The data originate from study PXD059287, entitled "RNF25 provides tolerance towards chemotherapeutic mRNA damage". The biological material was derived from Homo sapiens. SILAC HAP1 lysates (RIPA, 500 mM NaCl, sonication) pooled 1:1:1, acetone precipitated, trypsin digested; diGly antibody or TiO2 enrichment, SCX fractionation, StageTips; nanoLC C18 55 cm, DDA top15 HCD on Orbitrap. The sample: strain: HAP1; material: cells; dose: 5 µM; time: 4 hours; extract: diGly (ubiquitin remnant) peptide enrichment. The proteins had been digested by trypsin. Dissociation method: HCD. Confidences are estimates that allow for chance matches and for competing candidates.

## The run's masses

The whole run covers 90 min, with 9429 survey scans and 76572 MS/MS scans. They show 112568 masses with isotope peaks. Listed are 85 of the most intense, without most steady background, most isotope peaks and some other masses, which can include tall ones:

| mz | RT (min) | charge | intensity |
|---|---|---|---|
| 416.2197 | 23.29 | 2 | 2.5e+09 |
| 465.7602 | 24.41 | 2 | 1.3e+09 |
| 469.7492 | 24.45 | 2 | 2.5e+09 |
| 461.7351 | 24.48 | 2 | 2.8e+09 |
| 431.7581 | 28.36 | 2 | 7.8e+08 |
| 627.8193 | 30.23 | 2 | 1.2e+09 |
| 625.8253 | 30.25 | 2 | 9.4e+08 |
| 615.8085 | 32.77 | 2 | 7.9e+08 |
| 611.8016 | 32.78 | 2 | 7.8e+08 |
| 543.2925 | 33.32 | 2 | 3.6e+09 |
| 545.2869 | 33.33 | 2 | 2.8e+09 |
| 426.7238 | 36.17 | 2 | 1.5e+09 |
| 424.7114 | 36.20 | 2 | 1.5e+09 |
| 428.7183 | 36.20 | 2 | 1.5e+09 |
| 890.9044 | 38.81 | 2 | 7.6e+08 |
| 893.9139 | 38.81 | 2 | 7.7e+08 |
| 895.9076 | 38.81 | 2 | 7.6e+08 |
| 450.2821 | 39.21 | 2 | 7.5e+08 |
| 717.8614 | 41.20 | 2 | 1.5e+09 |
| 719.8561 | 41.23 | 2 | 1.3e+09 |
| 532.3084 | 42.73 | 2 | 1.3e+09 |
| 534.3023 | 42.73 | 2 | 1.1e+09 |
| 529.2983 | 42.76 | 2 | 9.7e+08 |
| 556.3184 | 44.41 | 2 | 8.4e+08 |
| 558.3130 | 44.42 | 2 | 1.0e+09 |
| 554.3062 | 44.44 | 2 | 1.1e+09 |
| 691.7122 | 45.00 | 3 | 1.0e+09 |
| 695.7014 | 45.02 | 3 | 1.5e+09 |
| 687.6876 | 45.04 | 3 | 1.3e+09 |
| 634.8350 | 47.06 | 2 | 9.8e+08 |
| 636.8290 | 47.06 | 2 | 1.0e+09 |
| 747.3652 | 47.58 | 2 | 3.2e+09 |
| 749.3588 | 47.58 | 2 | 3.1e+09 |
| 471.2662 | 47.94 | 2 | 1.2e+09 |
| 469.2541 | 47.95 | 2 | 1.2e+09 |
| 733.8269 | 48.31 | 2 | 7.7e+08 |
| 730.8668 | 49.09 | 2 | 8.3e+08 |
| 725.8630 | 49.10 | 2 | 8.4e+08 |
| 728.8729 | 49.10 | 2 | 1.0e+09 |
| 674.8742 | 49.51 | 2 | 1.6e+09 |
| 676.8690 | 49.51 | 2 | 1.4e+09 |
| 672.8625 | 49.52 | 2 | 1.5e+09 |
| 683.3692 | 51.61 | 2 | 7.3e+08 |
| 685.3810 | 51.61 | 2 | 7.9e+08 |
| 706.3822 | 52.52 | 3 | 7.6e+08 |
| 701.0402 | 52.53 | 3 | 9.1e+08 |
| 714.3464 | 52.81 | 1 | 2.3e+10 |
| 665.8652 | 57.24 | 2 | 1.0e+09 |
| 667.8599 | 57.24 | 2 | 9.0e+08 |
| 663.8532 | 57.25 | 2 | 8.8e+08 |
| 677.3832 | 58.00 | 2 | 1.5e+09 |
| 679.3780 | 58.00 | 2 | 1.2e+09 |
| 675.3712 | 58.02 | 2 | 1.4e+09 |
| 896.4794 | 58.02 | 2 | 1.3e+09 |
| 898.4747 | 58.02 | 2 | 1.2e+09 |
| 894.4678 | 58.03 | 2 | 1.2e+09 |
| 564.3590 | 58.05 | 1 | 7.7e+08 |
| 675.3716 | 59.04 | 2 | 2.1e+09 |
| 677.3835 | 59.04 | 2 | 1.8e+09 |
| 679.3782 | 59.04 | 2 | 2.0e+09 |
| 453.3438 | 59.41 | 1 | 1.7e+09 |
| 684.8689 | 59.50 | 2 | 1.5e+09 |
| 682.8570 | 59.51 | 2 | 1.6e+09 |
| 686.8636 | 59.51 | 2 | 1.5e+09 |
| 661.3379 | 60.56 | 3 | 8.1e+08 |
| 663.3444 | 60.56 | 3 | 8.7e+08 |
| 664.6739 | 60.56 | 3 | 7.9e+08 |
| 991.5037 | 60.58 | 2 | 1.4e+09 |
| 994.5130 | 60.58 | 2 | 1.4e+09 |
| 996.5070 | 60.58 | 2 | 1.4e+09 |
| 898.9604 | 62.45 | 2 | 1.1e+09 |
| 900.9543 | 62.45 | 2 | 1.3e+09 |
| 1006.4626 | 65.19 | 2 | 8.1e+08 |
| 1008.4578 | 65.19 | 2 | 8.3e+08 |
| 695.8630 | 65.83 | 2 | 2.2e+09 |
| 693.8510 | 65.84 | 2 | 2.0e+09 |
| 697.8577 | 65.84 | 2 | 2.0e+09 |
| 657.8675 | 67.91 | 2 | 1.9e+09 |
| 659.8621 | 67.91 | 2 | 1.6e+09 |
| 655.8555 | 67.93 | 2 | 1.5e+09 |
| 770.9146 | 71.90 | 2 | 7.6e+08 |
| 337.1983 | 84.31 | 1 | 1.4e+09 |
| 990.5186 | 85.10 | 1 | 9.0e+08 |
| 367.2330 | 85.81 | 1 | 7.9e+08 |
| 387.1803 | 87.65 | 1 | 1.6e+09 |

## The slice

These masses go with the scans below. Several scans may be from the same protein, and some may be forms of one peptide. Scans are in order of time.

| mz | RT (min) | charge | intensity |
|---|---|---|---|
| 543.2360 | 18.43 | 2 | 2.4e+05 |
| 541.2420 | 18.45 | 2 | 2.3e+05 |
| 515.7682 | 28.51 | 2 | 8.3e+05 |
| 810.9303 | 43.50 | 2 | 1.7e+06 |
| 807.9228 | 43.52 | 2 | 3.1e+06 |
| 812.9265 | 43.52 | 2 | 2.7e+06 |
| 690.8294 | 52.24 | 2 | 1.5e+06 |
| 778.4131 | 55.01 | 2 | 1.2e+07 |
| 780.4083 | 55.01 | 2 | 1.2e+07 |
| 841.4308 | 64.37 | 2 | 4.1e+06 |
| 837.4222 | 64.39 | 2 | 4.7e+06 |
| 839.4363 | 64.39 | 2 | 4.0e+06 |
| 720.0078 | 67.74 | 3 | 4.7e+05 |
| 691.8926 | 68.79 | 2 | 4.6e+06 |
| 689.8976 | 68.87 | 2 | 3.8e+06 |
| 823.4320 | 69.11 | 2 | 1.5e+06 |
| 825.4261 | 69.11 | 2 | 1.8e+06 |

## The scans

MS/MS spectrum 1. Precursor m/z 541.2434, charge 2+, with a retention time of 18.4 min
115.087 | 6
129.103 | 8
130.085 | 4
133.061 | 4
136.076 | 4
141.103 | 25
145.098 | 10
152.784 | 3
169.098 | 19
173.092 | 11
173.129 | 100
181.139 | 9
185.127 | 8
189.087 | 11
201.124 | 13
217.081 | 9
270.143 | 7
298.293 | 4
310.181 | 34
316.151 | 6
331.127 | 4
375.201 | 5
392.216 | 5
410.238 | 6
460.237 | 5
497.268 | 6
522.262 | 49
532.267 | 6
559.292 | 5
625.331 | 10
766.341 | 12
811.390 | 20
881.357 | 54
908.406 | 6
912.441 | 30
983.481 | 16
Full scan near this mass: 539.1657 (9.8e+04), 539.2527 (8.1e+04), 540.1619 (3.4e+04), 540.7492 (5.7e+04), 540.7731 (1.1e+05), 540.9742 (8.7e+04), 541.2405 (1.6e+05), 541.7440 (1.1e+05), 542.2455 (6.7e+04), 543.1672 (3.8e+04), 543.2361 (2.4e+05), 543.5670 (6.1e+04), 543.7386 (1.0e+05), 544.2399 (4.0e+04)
Fragment ions:
181.139 → y1
310.181 → y2
522.262 → y4
766.341 → y6
881.357 → y7
201.124 → b2
316.151 → b3
173.129 → a2
First choice: TVDEDPDER(+6.02) - 0.99
Source protein: Cyclic AMP-dependent transcription factor ATF-7 (ATF7, P17544)

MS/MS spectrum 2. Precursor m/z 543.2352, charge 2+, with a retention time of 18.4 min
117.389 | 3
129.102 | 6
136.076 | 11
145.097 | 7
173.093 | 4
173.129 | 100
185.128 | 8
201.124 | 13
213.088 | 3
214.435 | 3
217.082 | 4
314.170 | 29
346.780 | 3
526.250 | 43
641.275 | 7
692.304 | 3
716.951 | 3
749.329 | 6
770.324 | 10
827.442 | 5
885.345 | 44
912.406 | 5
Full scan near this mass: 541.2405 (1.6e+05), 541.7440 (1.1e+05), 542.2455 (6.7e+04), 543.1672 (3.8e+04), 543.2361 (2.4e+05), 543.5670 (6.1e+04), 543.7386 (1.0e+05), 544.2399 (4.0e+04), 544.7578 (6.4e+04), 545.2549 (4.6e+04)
Relative to scan 1, this peptide measures about 3.98 Da heavier. Recurring here: that scan's b2. Moved by the same mass: that scan's y1 to 185.128, y2 to 314.170, y4 to 526.250, y6 to 770.324, y7 to 885.345.
Fragment ions:
185.128 → y1
314.170 → y2
526.250 → y4
641.275 → y5
770.324 → y6
885.345 → y7
201.124 → b2
173.129 → a2
213.088 → internal-DP
First choice: TVDEDPDER(+10.01) - 0.99
Source protein: Cyclic AMP-dependent transcription factor ATF-7 (ATF7, P17544)

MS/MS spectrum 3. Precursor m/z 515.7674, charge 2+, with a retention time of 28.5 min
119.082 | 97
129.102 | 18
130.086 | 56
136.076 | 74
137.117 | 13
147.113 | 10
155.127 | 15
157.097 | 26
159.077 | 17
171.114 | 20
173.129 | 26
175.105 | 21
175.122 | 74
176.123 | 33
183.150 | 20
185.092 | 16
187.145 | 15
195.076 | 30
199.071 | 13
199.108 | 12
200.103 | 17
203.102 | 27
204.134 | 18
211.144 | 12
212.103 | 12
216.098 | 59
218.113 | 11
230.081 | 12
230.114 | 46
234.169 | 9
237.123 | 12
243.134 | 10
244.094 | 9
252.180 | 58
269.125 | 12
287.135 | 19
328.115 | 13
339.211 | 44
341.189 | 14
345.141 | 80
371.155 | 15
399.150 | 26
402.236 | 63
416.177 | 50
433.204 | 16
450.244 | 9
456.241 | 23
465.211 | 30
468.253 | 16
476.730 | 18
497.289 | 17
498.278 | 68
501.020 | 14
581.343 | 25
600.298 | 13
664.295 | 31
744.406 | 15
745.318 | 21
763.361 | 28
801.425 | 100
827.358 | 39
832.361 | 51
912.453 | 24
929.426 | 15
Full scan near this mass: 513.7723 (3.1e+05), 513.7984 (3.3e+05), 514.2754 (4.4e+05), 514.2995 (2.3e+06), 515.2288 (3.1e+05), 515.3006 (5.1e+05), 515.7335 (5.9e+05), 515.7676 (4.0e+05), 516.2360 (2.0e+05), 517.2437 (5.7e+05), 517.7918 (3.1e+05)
Fragment ions:
155.127 → y1
252.180 → y2
339.211 → y3
468.253 → y4
581.343 → y5
744.406 → y6
801.425 → y7
230.114 → b2
287.135 → b3
137.117 → y1-H2O
234.169 → y2-H2O
450.244 → y4-H2O
912.453 → y8-NH3
456.241 → y8-H2O²⁺
212.103 → b2-H2O
269.125 → b3-H2O
136.076 → imm Y
First choice: TQGYLESPK(+8.01) - 0.99
Source protein: Cyclic AMP-dependent transcription factor ATF-7 (ATF7, P17544)

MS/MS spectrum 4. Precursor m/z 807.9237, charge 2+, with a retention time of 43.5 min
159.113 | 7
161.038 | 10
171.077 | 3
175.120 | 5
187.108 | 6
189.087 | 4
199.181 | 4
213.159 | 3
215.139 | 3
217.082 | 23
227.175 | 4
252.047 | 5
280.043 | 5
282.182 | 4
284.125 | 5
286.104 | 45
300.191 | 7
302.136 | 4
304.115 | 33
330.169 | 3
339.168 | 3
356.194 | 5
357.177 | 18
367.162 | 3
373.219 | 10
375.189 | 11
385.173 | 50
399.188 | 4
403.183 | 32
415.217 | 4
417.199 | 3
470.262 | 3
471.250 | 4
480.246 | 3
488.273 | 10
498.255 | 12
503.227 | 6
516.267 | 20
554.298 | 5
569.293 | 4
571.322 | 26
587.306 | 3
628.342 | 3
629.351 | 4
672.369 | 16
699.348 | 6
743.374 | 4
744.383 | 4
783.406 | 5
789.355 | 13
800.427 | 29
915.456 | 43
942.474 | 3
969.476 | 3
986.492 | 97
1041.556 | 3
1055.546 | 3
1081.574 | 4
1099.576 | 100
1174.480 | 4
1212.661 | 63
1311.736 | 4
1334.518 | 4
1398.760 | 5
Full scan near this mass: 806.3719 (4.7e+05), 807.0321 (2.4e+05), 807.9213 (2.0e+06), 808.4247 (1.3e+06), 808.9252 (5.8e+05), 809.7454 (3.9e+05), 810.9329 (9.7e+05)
Fragment ions:
175.120 → y1
373.219 → y3
571.322 → y5
672.369 → y6
800.427 → y7
915.456 → y8
986.492 → y9
1099.576 → y10
1212.661 → y11
1311.736 → y12
1398.760 → y13
217.082 → b2
304.115 → b3
403.183 → b4
516.267 → b5
629.351 → b6
356.194 → y3-NH3
554.298 → y5-NH3
783.406 → y7-NH3
1081.574 → y10-H2O
286.104 → b3-H2O
385.173 → b4-H2O
498.255 → b5-H2O
189.087 → a2
375.189 → a4
488.273 → a5
159.113 → internal-SV-CO
187.108 → internal-SV
199.181 → internal-II-CO
213.159 → internal-VI
227.175 → internal-II
282.182 → internal-SVI-H2O
284.125 → internal-DSV-H2O
300.191 → internal-SVI
302.136 → internal-DSV
415.217 → internal-DSVI
First choice: TDSVIIADQTPTPTR - 0.99
Source protein: Cyclic AMP-dependent transcription factor ATF-7 (ATF7, P17544)

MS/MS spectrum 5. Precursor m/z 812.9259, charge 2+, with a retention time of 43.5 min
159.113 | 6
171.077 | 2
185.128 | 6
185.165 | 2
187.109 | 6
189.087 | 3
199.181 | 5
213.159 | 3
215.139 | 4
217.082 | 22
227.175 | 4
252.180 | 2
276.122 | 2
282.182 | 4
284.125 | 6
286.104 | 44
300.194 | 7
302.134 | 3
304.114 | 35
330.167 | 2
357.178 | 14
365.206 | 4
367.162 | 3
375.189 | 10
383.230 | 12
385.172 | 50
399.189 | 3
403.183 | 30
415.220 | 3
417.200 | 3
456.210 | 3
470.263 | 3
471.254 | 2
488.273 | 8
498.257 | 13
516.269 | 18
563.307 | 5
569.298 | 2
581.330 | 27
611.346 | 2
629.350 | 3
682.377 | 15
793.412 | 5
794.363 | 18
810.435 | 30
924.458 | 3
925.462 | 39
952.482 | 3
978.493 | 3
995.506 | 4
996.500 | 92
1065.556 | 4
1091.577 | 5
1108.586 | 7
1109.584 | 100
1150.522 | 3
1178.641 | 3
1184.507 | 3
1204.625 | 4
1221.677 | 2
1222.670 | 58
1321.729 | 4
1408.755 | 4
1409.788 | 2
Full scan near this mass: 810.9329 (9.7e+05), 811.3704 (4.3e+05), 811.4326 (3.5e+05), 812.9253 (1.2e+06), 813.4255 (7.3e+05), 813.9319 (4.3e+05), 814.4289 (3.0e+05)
Relative to scan 4, the neutral mass is about 10.00 Da heavier. Recurring here: scan 4's b2, b3, b4, b5 and b6. Shifted by that mass: scan 4's y1 to 185.128, y3 to 383.230, y5 to 581.330, y6 to 682.377, y7 to 810.435.
Fragment ions:
185.128 → y1
383.230 → y3
581.330 → y5
682.377 → y6
810.435 → y7
925.462 → y8
996.500 → y9
1109.584 → y10
1222.670 → y11
1321.729 → y12
217.082 → b2
304.114 → b3
403.183 → b4
516.269 → b5
629.350 → b6
793.412 → y7-NH3
978.493 → y9-H2O
1091.577 → y10-H2O
286.104 → b3-H2O
385.172 → b4-H2O
498.257 → b5-H2O
611.346 → b6-H2O
189.087 → a2
276.122 → a3
375.189 → a4
488.273 → a5
159.113 → internal-SV-CO
185.165 → internal-VI-CO
187.109 → internal-SV
199.181 → internal-II-CO
213.159 → internal-VI
227.175 → internal-II
282.182 → internal-SVI-H2O
284.125 → internal-DSV-H2O
300.194 → internal-SVI
302.134 → internal-DSV
415.220 → internal-DSVI
First choice: TDSVIIADQTPTPTR(+10.01) - 0.99
Source protein: Cyclic AMP-dependent transcription factor ATF-7 (ATF7, P17544)

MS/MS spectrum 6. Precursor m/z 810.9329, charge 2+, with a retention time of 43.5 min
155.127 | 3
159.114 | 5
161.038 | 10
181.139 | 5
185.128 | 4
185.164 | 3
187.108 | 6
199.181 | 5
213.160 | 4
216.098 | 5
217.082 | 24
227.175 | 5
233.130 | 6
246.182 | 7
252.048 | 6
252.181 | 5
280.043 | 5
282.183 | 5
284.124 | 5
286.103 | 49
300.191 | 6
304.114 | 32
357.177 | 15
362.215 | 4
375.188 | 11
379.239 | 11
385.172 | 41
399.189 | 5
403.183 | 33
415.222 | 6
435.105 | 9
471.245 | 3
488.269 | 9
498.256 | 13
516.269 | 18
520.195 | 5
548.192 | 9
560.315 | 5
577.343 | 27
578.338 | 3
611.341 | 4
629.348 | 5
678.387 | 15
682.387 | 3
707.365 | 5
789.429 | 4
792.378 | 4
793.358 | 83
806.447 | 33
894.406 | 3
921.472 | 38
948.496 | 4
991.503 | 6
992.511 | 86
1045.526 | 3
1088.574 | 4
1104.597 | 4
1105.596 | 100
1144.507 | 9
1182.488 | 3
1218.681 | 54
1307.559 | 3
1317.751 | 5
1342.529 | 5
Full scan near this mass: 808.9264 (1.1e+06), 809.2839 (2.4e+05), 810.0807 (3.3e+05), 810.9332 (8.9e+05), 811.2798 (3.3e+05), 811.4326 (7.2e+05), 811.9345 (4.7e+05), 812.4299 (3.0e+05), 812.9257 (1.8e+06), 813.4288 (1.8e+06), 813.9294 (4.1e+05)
Compared with scan 4, this peptide measures about 6.02 Da heavier. The peaks in common include scan 4's b2, b3, b4, b5 and b6. Moved by the same mass: scan 4's y1 to 181.139, y3 to 379.239, y5 to 577.343, y6 to 678.387, y7 to 806.447.
Fragment ions:
181.139 → y1
282.183 → y2
379.239 → y3
577.343 → y5
678.387 → y6
806.447 → y7
921.472 → y8
992.511 → y9
1105.596 → y10
1218.681 → y11
1317.751 → y12
217.082 → b2
304.114 → b3
403.183 → b4
516.269 → b5
629.348 → b6
362.215 → y3-NH3
560.315 → y5-NH3
789.429 → y7-NH3
1088.574 → y10-NH3
286.103 → b3-H2O
385.172 → b4-H2O
498.256 → b5-H2O
611.341 → b6-H2O
375.188 → a4
488.269 → a5
159.114 → internal-SV-CO
185.128 → internal-IA
185.164 → internal-VI-CO
187.108 → internal-SV
199.181 → internal-II-CO
213.160 → internal-VI
227.175 → internal-II
300.191 → internal-SVI
415.222 → internal-DSVI
First choice: TDSVIIADQTPTPTR(+6.02) - 0.99
Source protein: Cyclic AMP-dependent transcription factor ATF-7 (ATF7, P17544)

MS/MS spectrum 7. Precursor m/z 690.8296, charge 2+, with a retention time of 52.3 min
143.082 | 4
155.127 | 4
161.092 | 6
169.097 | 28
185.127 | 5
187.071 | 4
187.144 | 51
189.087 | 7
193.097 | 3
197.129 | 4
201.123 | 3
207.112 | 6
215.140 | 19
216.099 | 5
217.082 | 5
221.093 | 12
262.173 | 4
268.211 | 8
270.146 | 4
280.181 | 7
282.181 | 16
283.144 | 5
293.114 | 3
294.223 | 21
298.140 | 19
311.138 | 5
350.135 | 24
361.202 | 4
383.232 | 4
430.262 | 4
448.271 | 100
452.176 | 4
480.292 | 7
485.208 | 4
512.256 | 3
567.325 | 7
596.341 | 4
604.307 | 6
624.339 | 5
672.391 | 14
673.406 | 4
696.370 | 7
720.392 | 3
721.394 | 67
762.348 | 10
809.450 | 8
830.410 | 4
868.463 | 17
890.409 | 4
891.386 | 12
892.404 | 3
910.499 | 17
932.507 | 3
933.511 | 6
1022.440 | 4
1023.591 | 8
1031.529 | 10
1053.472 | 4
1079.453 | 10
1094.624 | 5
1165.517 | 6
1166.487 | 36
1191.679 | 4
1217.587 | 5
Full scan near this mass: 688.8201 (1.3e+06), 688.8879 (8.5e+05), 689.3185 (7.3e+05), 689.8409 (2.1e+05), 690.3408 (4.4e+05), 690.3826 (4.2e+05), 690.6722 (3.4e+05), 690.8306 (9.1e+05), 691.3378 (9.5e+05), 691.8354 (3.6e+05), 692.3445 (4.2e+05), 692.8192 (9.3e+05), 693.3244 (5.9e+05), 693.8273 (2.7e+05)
Fragment ions:
294.223 → y2
567.325 → y5
624.339 → y6
721.394 → y7
361.202 → y7²⁺
868.463 → y8
1031.529 → y9
1217.587 → y11
221.093 → b2
350.135 → b3
193.097 → a2
216.099 → internal-GTG
First choice: YGEYFPGTGDLR(+6.02) - 0.99
Source protein: Histone deacetylase 1 (HDAC1, Q13547) (or a close relative)

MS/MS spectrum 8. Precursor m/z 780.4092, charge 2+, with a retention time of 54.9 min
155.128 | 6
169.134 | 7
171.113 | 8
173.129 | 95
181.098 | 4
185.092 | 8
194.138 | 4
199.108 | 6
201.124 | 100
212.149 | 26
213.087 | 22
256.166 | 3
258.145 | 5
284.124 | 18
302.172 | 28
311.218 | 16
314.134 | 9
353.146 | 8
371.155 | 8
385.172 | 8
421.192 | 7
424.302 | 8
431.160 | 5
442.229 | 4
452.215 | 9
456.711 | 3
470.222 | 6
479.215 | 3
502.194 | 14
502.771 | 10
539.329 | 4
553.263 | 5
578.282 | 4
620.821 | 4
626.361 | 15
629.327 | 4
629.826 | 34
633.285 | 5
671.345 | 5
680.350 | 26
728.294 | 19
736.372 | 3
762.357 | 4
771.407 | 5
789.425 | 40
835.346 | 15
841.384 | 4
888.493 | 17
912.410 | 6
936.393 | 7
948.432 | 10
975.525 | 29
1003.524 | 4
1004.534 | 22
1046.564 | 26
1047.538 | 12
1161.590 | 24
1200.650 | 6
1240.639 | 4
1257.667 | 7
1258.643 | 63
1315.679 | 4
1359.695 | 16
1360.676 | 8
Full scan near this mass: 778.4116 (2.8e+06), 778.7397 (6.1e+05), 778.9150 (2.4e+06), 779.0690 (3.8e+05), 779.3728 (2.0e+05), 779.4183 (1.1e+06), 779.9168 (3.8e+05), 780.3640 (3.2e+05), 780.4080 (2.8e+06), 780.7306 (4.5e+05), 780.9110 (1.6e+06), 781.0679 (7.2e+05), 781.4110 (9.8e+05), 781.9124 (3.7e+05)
Fragment ions:
155.128 → y1
212.149 → y2
311.218 → y3
424.302 → y4
539.329 → y5
626.361 → y6
789.425 → y7
888.493 → y8
975.525 → y9
1046.564 → y10
1161.590 → y11
1258.643 → y12
629.826 → y12²⁺
1359.695 → y13
680.350 → y13²⁺
201.124 → b2
302.172 → b3
194.138 → y2-H2O
1240.639 → y12-H2O
620.821 → y12-H2O²⁺
671.345 → y13-H2O²⁺
173.129 → a2
771.407 → precursor-H2O²⁺
171.113 → internal-TP-CO
181.098 → internal-TP-H2O
185.092 → internal-PD-CO
199.108 → internal-TP
213.087 → internal-PD
258.145 → internal-ASV
284.124 → internal-PDA
314.134 → internal-TPD
371.155 → internal-PDAS
385.172 → internal-TPDA
470.222 → internal-PDASV
479.215 → internal-YSDI
633.285 → internal-PDASVY
First choice: TVTPDASVYSDIVGK(+8.01) - 0.99
Source protein: TBC1 domain family member 24 (TBC1D24, Q9ULP9)

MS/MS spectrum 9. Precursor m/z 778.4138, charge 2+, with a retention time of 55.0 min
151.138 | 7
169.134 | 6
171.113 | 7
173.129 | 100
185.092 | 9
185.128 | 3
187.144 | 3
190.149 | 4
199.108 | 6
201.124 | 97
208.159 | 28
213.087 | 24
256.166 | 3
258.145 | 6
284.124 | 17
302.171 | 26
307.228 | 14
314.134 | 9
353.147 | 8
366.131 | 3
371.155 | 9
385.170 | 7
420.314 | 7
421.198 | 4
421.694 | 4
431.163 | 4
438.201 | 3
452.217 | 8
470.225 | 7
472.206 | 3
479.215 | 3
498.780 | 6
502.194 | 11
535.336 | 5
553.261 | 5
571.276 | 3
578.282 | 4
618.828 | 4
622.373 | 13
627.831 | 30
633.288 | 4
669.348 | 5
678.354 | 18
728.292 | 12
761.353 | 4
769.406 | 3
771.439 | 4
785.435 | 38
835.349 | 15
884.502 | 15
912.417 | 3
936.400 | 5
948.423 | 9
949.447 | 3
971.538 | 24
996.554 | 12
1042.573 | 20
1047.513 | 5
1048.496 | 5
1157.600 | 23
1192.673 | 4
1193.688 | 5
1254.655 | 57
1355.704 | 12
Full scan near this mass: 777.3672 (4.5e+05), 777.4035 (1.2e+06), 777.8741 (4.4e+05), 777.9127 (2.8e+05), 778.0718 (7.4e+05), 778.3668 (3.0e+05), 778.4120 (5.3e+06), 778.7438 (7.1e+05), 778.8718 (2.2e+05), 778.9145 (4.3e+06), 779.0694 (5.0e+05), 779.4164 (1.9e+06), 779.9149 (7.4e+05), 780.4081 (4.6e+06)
Against scan 8, the neutral mass is about 3.99 Da lighter. Recurring here: scan 8's b2 and b3. Shifted by that mass: that scan's y1 to 151.138, y2 to 208.159, y3 to 307.228, y4 to 420.314, y5 to 535.336.
Fragment ions:
151.138 → y1
208.159 → y2
307.228 → y3
420.314 → y4
535.336 → y5
622.373 → y6
785.435 → y7
884.502 → y8
971.538 → y9
1042.573 → y10
1157.600 → y11
1254.655 → y12
627.831 → y12²⁺
1355.704 → y13
678.354 → y13²⁺
201.124 → b2
302.171 → b3
190.149 → y2-H2O
618.828 → y12-H2O²⁺
669.348 → y13-H2O²⁺
173.129 → a2
769.406 → precursor-H2O²⁺
171.113 → internal-TP-CO
185.092 → internal-PD-CO
199.108 → internal-TP
213.087 → internal-PD
258.145 → internal-ASV
284.124 → internal-PDA
314.134 → internal-TPD
366.131 → internal-YSD
371.155 → internal-PDAS
385.170 → internal-TPDA
470.225 → internal-PDASV
479.215 → internal-YSDI
633.288 → internal-PDASVY
First choice: TVTPDASVYSDIVGK(+4.03) - 0.99
Source protein: TBC1 domain family member 24 (TBC1D24, Q9ULP9)

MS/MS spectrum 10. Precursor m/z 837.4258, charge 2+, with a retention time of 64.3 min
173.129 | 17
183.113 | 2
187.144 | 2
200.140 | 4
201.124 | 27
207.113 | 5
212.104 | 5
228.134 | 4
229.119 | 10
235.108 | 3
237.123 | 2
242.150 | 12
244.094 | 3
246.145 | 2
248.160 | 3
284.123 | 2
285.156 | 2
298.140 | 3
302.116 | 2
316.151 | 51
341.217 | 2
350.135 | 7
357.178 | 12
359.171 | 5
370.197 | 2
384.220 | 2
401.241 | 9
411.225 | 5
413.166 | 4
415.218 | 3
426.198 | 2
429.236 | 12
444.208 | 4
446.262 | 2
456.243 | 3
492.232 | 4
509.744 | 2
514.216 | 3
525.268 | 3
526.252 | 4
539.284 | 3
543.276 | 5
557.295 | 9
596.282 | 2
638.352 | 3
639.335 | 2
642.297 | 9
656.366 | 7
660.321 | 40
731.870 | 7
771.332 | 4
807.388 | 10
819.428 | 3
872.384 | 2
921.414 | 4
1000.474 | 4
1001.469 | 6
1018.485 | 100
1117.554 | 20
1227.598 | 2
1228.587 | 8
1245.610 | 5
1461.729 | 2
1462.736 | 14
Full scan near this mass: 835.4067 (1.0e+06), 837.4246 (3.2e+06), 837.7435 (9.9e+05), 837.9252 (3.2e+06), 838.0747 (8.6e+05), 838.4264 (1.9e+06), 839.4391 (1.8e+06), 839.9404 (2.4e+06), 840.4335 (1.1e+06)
Fragment ions:
248.160 → y2
492.232 → y4
660.321 → y6
807.388 → y7
1018.485 → y9
509.744 → y9²⁺
1117.554 → y10
1245.610 → y11
201.124 → b2
316.151 → b3
429.236 → b4
557.295 → b5
656.366 → b6
1000.474 → y9-H2O
1001.469 → y9-NH3
1227.598 → y11-H2O
1228.587 → y11-NH3
183.113 → b2-H2O
298.140 → b3-H2O
411.225 → b4-H2O
539.284 → b5-H2O
638.352 → b6-H2O
639.335 → b6-NH3
173.129 → a2
401.241 → a4
200.140 → internal-QV-CO
212.104 → internal-PN
228.134 → internal-QV
229.119 → internal-LD
242.150 → internal-IQ
284.123 → internal-PAD
341.217 → internal-IQV
357.178 → internal-DIQ
359.171 → internal-PNF
413.166 → internal-PADE
456.243 → internal-DIQV
514.216 → internal-PADET
First choice: SLDIQVPNFPADETK - 0.99
Source protein: Glutamine--tRNA ligase (QARS1, P47897)

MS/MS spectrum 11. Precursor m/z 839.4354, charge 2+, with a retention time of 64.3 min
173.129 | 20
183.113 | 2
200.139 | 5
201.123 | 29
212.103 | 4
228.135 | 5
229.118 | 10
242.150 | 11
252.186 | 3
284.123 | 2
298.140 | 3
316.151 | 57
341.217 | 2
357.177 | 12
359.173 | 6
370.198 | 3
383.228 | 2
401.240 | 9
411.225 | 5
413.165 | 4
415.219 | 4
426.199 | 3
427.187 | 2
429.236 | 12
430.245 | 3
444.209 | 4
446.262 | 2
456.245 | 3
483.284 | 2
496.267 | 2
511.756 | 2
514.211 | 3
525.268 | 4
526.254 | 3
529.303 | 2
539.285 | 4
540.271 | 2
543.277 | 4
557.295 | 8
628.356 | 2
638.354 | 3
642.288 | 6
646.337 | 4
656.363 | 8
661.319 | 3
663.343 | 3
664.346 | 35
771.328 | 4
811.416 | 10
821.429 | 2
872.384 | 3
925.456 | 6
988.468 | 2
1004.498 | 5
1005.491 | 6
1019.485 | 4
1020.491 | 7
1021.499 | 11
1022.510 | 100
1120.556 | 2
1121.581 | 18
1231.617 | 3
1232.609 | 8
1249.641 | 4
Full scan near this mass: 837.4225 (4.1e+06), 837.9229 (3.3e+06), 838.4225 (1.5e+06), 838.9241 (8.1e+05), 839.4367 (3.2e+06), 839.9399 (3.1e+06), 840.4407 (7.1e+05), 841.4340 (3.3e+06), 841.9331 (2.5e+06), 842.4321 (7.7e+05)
Against scan 10, the neutral mass is about 4.02 Da heavier. Shared peaks include scan 10's b2, b3, b4, b5 and b6. Moved by the same mass, divided by the ion's charge: that scan's y2 to 252.186, y6 to 664.346, y7 to 811.416, y9 to 1022.510, y9²⁺ to 511.756.
Fragment ions:
252.186 → y2
664.346 → y6
811.416 → y7
925.456 → y8
1022.510 → y9
511.756 → y9²⁺
1121.581 → y10
1249.641 → y11
201.123 → b2
316.151 → b3
429.236 → b4
557.295 → b5
656.363 → b6
646.337 → y6-H2O
1004.498 → y9-H2O
1005.491 → y9-NH3
1231.617 → y11-H2O
1232.609 → y11-NH3
183.113 → b2-H2O
298.140 → b3-H2O
411.225 → b4-H2O
539.285 → b5-H2O
540.271 → b5-NH3
638.354 → b6-H2O
173.129 → a2
401.240 → a4
200.139 → internal-QV-CO
212.103 → internal-PN
228.135 → internal-QV
229.118 → internal-LD
242.150 → internal-IQ
284.123 → internal-PAD
341.217 → internal-IQV
357.177 → internal-DIQ
359.173 → internal-PNF
413.165 → internal-PADE
456.245 → internal-DIQV
642.288 → internal-PNFPAD
First choice: SLDIQVPNFPADETK(+4.03) - 0.99
Source protein: Glutamine--tRNA ligase (QARS1, P47897)

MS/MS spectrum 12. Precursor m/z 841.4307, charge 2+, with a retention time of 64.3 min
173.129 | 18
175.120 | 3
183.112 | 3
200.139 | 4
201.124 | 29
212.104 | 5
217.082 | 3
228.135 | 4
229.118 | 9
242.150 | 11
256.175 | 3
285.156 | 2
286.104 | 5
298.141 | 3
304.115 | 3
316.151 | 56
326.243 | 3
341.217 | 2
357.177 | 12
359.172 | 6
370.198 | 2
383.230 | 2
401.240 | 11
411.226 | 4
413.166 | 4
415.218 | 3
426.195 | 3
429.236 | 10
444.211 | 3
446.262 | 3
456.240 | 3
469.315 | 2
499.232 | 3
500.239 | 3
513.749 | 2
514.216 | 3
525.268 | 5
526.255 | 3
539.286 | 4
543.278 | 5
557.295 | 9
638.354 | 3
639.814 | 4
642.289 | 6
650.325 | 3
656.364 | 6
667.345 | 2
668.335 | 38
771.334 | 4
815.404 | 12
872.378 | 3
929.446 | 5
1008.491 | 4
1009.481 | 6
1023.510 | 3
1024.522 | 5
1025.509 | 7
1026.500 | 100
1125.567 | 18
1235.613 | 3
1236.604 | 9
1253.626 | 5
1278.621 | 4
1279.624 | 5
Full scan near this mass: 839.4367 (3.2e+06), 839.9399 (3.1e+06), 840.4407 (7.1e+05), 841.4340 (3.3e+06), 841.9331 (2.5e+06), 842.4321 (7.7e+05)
Against scan 10, the neutral mass is about 8.01 Da heavier. Recurring here: that scan's b2, b3, b4, b5 and b6. Moved by the same mass, divided by the ion's charge: scan 10's y2 to 256.175, y6 to 668.335, y7 to 815.404, y9 to 1026.500, y9²⁺ to 513.749.
Fragment ions:
256.175 → y2
668.335 → y6
815.404 → y7
929.446 → y8
1026.500 → y9
513.749 → y9²⁺
1125.567 → y10
1253.626 → y11
201.124 → b2
316.151 → b3
429.236 → b4
557.295 → b5
656.364 → b6
650.325 → y6-H2O
1008.491 → y9-H2O
1009.481 → y9-NH3
1235.613 → y11-H2O
1236.604 → y11-NH3
183.112 → b2-H2O
298.141 → b3-H2O
411.226 → b4-H2O
539.286 → b5-H2O
638.354 → b6-H2O
1279.624 → b12-H2O
173.129 → a2
401.240 → a4
200.139 → internal-QV-CO
212.104 → internal-PN
228.135 → internal-QV
229.118 → internal-LD
242.150 → internal-IQ
341.217 → internal-IQV
357.177 → internal-DIQ
359.172 → internal-PNF
413.166 → internal-PADE
514.216 → internal-PADET
642.289 → internal-PNFPAD
First choice: SLDIQVPNFPADETK(+8.01) - 0.99
Source protein: Glutamine--tRNA ligase (QARS1, P47897)

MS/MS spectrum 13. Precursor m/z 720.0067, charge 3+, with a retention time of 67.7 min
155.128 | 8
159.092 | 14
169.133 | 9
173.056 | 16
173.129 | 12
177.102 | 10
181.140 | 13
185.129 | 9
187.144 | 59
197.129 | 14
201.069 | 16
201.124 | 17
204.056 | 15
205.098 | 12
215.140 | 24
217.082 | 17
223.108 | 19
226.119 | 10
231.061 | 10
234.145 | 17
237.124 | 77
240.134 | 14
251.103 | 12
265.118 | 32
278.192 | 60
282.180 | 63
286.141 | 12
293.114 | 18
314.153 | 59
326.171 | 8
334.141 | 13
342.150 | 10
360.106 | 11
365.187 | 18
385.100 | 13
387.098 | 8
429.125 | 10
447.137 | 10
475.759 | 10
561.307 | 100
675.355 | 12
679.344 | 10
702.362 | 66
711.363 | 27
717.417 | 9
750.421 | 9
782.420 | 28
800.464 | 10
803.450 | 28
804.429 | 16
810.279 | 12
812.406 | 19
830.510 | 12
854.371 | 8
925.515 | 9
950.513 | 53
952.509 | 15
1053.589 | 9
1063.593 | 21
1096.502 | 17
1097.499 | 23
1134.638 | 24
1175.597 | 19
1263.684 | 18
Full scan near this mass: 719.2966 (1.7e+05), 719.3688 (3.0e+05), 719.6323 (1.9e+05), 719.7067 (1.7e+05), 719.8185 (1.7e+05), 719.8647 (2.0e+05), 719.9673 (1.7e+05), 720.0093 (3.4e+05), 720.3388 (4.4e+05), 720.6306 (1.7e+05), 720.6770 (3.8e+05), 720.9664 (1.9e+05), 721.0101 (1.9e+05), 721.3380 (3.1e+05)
Fragment ions:
234.145 → y2
365.187 → y3
561.307 → y5
803.450 → y6
950.513 → y7
475.759 → y7²⁺
1063.593 → y8
1134.638 → y9
1263.684 → y10
173.056 → b2
286.141 → b3
360.106 → internal-DDE
447.137 → internal-DDES
First choice: DGIDDESYEAIFK(+114.04)PVMSK - 0.99
Source protein: Histone deacetylase 1 (HDAC1, Q13547)

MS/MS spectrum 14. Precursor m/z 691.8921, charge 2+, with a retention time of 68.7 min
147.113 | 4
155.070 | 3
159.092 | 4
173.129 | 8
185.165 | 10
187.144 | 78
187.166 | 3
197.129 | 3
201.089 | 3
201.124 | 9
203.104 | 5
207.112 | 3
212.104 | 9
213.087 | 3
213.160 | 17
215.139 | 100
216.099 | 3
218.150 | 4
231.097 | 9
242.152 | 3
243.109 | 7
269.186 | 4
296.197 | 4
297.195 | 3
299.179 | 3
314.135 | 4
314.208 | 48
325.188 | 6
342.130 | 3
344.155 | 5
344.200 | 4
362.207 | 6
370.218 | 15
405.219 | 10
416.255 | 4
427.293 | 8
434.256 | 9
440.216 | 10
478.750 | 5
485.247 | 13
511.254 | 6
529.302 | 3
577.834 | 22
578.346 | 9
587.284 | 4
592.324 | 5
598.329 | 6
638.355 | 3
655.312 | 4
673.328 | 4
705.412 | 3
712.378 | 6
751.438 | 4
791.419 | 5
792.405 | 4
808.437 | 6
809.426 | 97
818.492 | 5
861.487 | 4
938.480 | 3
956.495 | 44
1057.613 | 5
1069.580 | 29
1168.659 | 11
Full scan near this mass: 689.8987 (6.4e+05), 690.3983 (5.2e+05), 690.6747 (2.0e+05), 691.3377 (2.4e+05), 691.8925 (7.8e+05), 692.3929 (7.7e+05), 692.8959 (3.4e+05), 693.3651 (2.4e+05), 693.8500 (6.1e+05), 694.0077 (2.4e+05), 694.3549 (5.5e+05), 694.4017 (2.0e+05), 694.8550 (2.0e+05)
Fragment ions:
299.179 → y3
370.218 → y4
485.247 → y5
598.329 → y6
712.378 → y7
809.426 → y8
405.219 → y8²⁺
956.495 → y9
478.750 → y9²⁺
1069.580 → y10
1168.659 → y11
215.139 → b2
314.208 → b3
427.293 → b4
791.419 → y8-H2O
792.405 → y8-NH3
938.480 → y9-H2O
197.129 → b2-H2O
296.197 → b3-H2O
187.144 → a2
185.165 → internal-LV-CO
212.104 → internal-PN
213.160 → internal-LV
216.099 → internal-AGS
325.188 → internal-PNI
440.216 → internal-PNID
511.254 → internal-PNIDA
First choice: TLVLFPNIDAGSK(+8.01) - 0.99
Source protein: Bifunctional UDP-N-acetylglucosamine 2-epimerase/N-acetylmannosamine kinase (GNE, Q9Y223)

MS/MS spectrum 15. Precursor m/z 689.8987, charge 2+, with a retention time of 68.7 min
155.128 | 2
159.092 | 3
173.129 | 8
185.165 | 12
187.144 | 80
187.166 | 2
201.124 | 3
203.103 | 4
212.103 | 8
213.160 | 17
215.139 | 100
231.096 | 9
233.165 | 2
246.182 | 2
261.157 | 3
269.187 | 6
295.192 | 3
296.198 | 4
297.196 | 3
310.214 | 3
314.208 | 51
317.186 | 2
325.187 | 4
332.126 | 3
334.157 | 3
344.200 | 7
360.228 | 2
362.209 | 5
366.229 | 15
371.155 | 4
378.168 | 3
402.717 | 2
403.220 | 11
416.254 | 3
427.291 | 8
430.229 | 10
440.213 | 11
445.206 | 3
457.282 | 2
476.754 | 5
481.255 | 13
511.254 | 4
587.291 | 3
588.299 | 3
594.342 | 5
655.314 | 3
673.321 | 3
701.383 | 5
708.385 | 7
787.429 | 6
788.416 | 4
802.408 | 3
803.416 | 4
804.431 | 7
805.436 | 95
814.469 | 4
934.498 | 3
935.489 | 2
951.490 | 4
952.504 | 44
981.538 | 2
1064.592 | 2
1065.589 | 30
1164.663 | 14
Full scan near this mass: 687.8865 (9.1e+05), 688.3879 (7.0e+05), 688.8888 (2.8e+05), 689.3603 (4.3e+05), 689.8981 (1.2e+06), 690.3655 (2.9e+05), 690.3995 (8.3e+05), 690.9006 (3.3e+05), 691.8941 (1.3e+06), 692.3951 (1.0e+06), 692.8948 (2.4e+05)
Compared with scan 14, this peptide measures about 3.99 Da lighter. The peaks in common include that scan's b2, b3 and b4. Moved by the same mass: that scan's y3 to 295.192, y4 to 366.229, y5 to 481.255, y6 to 594.342, y7 to 708.385.
Fragment ions:
295.192 → y3
366.229 → y4
481.255 → y5
594.342 → y6
708.385 → y7
805.436 → y8
403.220 → y8²⁺
952.504 → y9
476.754 → y9²⁺
1065.589 → y10
1164.663 → y11
215.139 → b2
314.208 → b3
427.291 → b4
787.429 → y8-H2O
788.416 → y8-NH3
934.498 → y9-H2O
296.198 → b3-H2O
187.144 → a2
185.165 → internal-LV-CO
212.103 → internal-PN
213.160 → internal-LV
325.187 → internal-PNI
360.228 → internal-VLF
440.213 → internal-PNID
457.282 → internal-VLFP
511.254 → internal-PNIDA
First choice: TLVLFPNIDAGSK(+4.03) - 0.99
Source protein: Bifunctional UDP-N-acetylglucosamine 2-epimerase/N-acetylmannosamine kinase (GNE, Q9Y223)

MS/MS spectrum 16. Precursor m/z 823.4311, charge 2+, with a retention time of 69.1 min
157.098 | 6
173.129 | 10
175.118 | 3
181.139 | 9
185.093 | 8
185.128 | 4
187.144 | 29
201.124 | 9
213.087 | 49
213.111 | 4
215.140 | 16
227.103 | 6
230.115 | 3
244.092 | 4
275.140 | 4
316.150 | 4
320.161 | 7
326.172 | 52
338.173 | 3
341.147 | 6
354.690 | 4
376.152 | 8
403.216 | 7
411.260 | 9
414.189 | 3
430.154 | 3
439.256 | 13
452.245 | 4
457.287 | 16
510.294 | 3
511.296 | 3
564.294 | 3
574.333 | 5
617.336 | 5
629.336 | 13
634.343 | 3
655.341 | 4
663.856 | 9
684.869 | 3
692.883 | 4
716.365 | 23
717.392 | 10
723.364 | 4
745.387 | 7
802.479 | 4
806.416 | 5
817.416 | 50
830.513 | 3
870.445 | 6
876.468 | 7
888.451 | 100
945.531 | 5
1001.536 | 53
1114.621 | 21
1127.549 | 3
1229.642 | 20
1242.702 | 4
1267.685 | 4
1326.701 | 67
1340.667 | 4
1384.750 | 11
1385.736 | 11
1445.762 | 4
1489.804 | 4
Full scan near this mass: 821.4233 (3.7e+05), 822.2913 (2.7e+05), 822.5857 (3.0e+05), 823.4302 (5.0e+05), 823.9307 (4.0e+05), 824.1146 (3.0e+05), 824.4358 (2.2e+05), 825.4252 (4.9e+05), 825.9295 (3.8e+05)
Fragment ions:
181.139 → y1
457.287 → y3
629.336 → y5
716.365 → y6
817.416 → y7
888.451 → y8
1001.536 → y9
1114.621 → y10
1229.642 → y11
1326.701 → y12
663.856 → y12²⁺
745.387 → y13²⁺
157.098 → b2
320.161 → b3
870.445 → y8-H2O
655.341 → y12-NH3²⁺
185.093 → internal-PD-CO
185.128 → internal-LA
213.087 → internal-PD
326.172 → internal-PDL
376.152 → internal-YPD
439.256 → internal-PDLL
510.294 → internal-PDLLA
First choice: GVYPDLLATSGDYLR(+6.02) - 0.99
Source protein: DDB1- and CUL4-associated factor 7 (DCAF7, P61962)

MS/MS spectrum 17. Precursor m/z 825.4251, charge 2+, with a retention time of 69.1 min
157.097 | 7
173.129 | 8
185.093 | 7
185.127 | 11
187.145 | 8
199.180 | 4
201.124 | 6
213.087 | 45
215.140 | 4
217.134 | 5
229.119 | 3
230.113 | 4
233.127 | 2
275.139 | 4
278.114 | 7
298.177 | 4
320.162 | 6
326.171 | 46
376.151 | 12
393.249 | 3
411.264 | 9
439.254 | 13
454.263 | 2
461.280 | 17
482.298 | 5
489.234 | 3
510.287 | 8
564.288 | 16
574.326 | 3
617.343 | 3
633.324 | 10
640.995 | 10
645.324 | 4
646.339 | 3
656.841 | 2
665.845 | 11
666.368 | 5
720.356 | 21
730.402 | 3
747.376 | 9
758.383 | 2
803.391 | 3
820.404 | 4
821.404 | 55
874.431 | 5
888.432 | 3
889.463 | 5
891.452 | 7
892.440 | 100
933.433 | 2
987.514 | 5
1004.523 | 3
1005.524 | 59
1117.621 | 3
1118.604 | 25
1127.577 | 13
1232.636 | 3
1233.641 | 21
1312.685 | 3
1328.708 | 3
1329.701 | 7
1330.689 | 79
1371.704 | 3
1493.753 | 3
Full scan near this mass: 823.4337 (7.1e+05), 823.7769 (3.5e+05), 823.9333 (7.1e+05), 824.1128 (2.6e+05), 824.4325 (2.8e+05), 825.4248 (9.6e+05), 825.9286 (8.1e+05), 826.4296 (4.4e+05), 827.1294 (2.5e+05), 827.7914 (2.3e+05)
Relative to scan 16, this peptide measures about 3.99 Da heavier. Shared peaks include that scan's b2 and b3. Shifted by that mass: that scan's y1 to 185.127, y3 to 461.280, y5 to 633.324, y6 to 720.356, y7 to 821.404.
Fragment ions:
185.127 → y1
461.280 → y3
633.324 → y5
720.356 → y6
821.404 → y7
892.440 → y8
1005.524 → y9
1118.604 → y10
1233.641 → y11
1330.689 → y12
665.845 → y12²⁺
1493.753 → y13
747.376 → y13²⁺
157.097 → b2
320.162 → b3
645.324 → b6
803.391 → y7-H2O
874.431 → y8-H2O
987.514 → y9-H2O
1312.685 → y12-H2O
656.841 → y12-H2O²⁺
185.093 → internal-PD-CO
201.124 → internal-DL-CO
213.087 → internal-PD
229.119 → internal-DL
326.171 → internal-PDL
376.151 → internal-YPD
439.254 → internal-PDLL
489.234 → internal-YPDL
First choice: GVYPDLLATSGDYLR(+10.01) - 0.99
Source protein: DDB1- and CUL4-associated factor 7 (DCAF7, P61962)

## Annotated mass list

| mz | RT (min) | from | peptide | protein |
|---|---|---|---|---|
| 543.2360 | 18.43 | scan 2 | TVDEDPDER(+10.01) | ATF7 |
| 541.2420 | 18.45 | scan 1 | TVDEDPDER(+6.02) | ATF7 |
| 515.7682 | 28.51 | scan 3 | TQGYLESPK(+8.01) | ATF7 |
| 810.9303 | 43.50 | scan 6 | TDSVIIADQTPTPTR(+6.02) | ATF7 |
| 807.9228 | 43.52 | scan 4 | TDSVIIADQTPTPTR | ATF7 |
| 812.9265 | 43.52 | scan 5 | TDSVIIADQTPTPTR(+10.01) | ATF7 |
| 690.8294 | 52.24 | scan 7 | YGEYFPGTGDLR(+6.02) | HDAC1 (or a close relative) |
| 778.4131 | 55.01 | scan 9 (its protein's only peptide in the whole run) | TVTPDASVYSDIVGK(+4.03) | TBC1D24 (rests on one peptide) |
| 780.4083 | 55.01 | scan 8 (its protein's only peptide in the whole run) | TVTPDASVYSDIVGK(+8.01) | TBC1D24 (rests on one peptide) |
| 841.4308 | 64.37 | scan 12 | SLDIQVPNFPADETK(+8.01) | QARS1 |
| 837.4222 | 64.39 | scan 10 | SLDIQVPNFPADETK | QARS1 |
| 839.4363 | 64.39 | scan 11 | SLDIQVPNFPADETK(+4.03) | QARS1 |
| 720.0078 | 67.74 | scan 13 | DGIDDESYEAIFK(+114.04)PVMSK | HDAC1 |
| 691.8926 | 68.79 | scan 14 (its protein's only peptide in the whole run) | TLVLFPNIDAGSK(+8.01) | GNE (rests on one peptide) |
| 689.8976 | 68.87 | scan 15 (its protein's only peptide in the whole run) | TLVLFPNIDAGSK(+4.03) | GNE (rests on one peptide) |
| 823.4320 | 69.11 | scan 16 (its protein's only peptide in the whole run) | GVYPDLLATSGDYLR(+6.02) | DCAF7 (rests on one peptide) |
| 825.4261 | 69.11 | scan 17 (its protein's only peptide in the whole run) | GVYPDLLATSGDYLR(+10.01) | DCAF7 (rests on one peptide) |

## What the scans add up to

- Scans 1, 2, 3, 4, 5 and 6: 3 peptides of Cyclic AMP-dependent transcription factor ATF-7 (ATF7, P17544). These scans cover residues 42-56, 326-334 and 407-415 of its 483 residues.
- Scans 7 and 13: 2 peptides of Histone deacetylase 1 (HDAC1, Q13547). These scans cover residues 201-212 and 230-247 of its 482 residues. 1 of the peptides could also come from a close relative.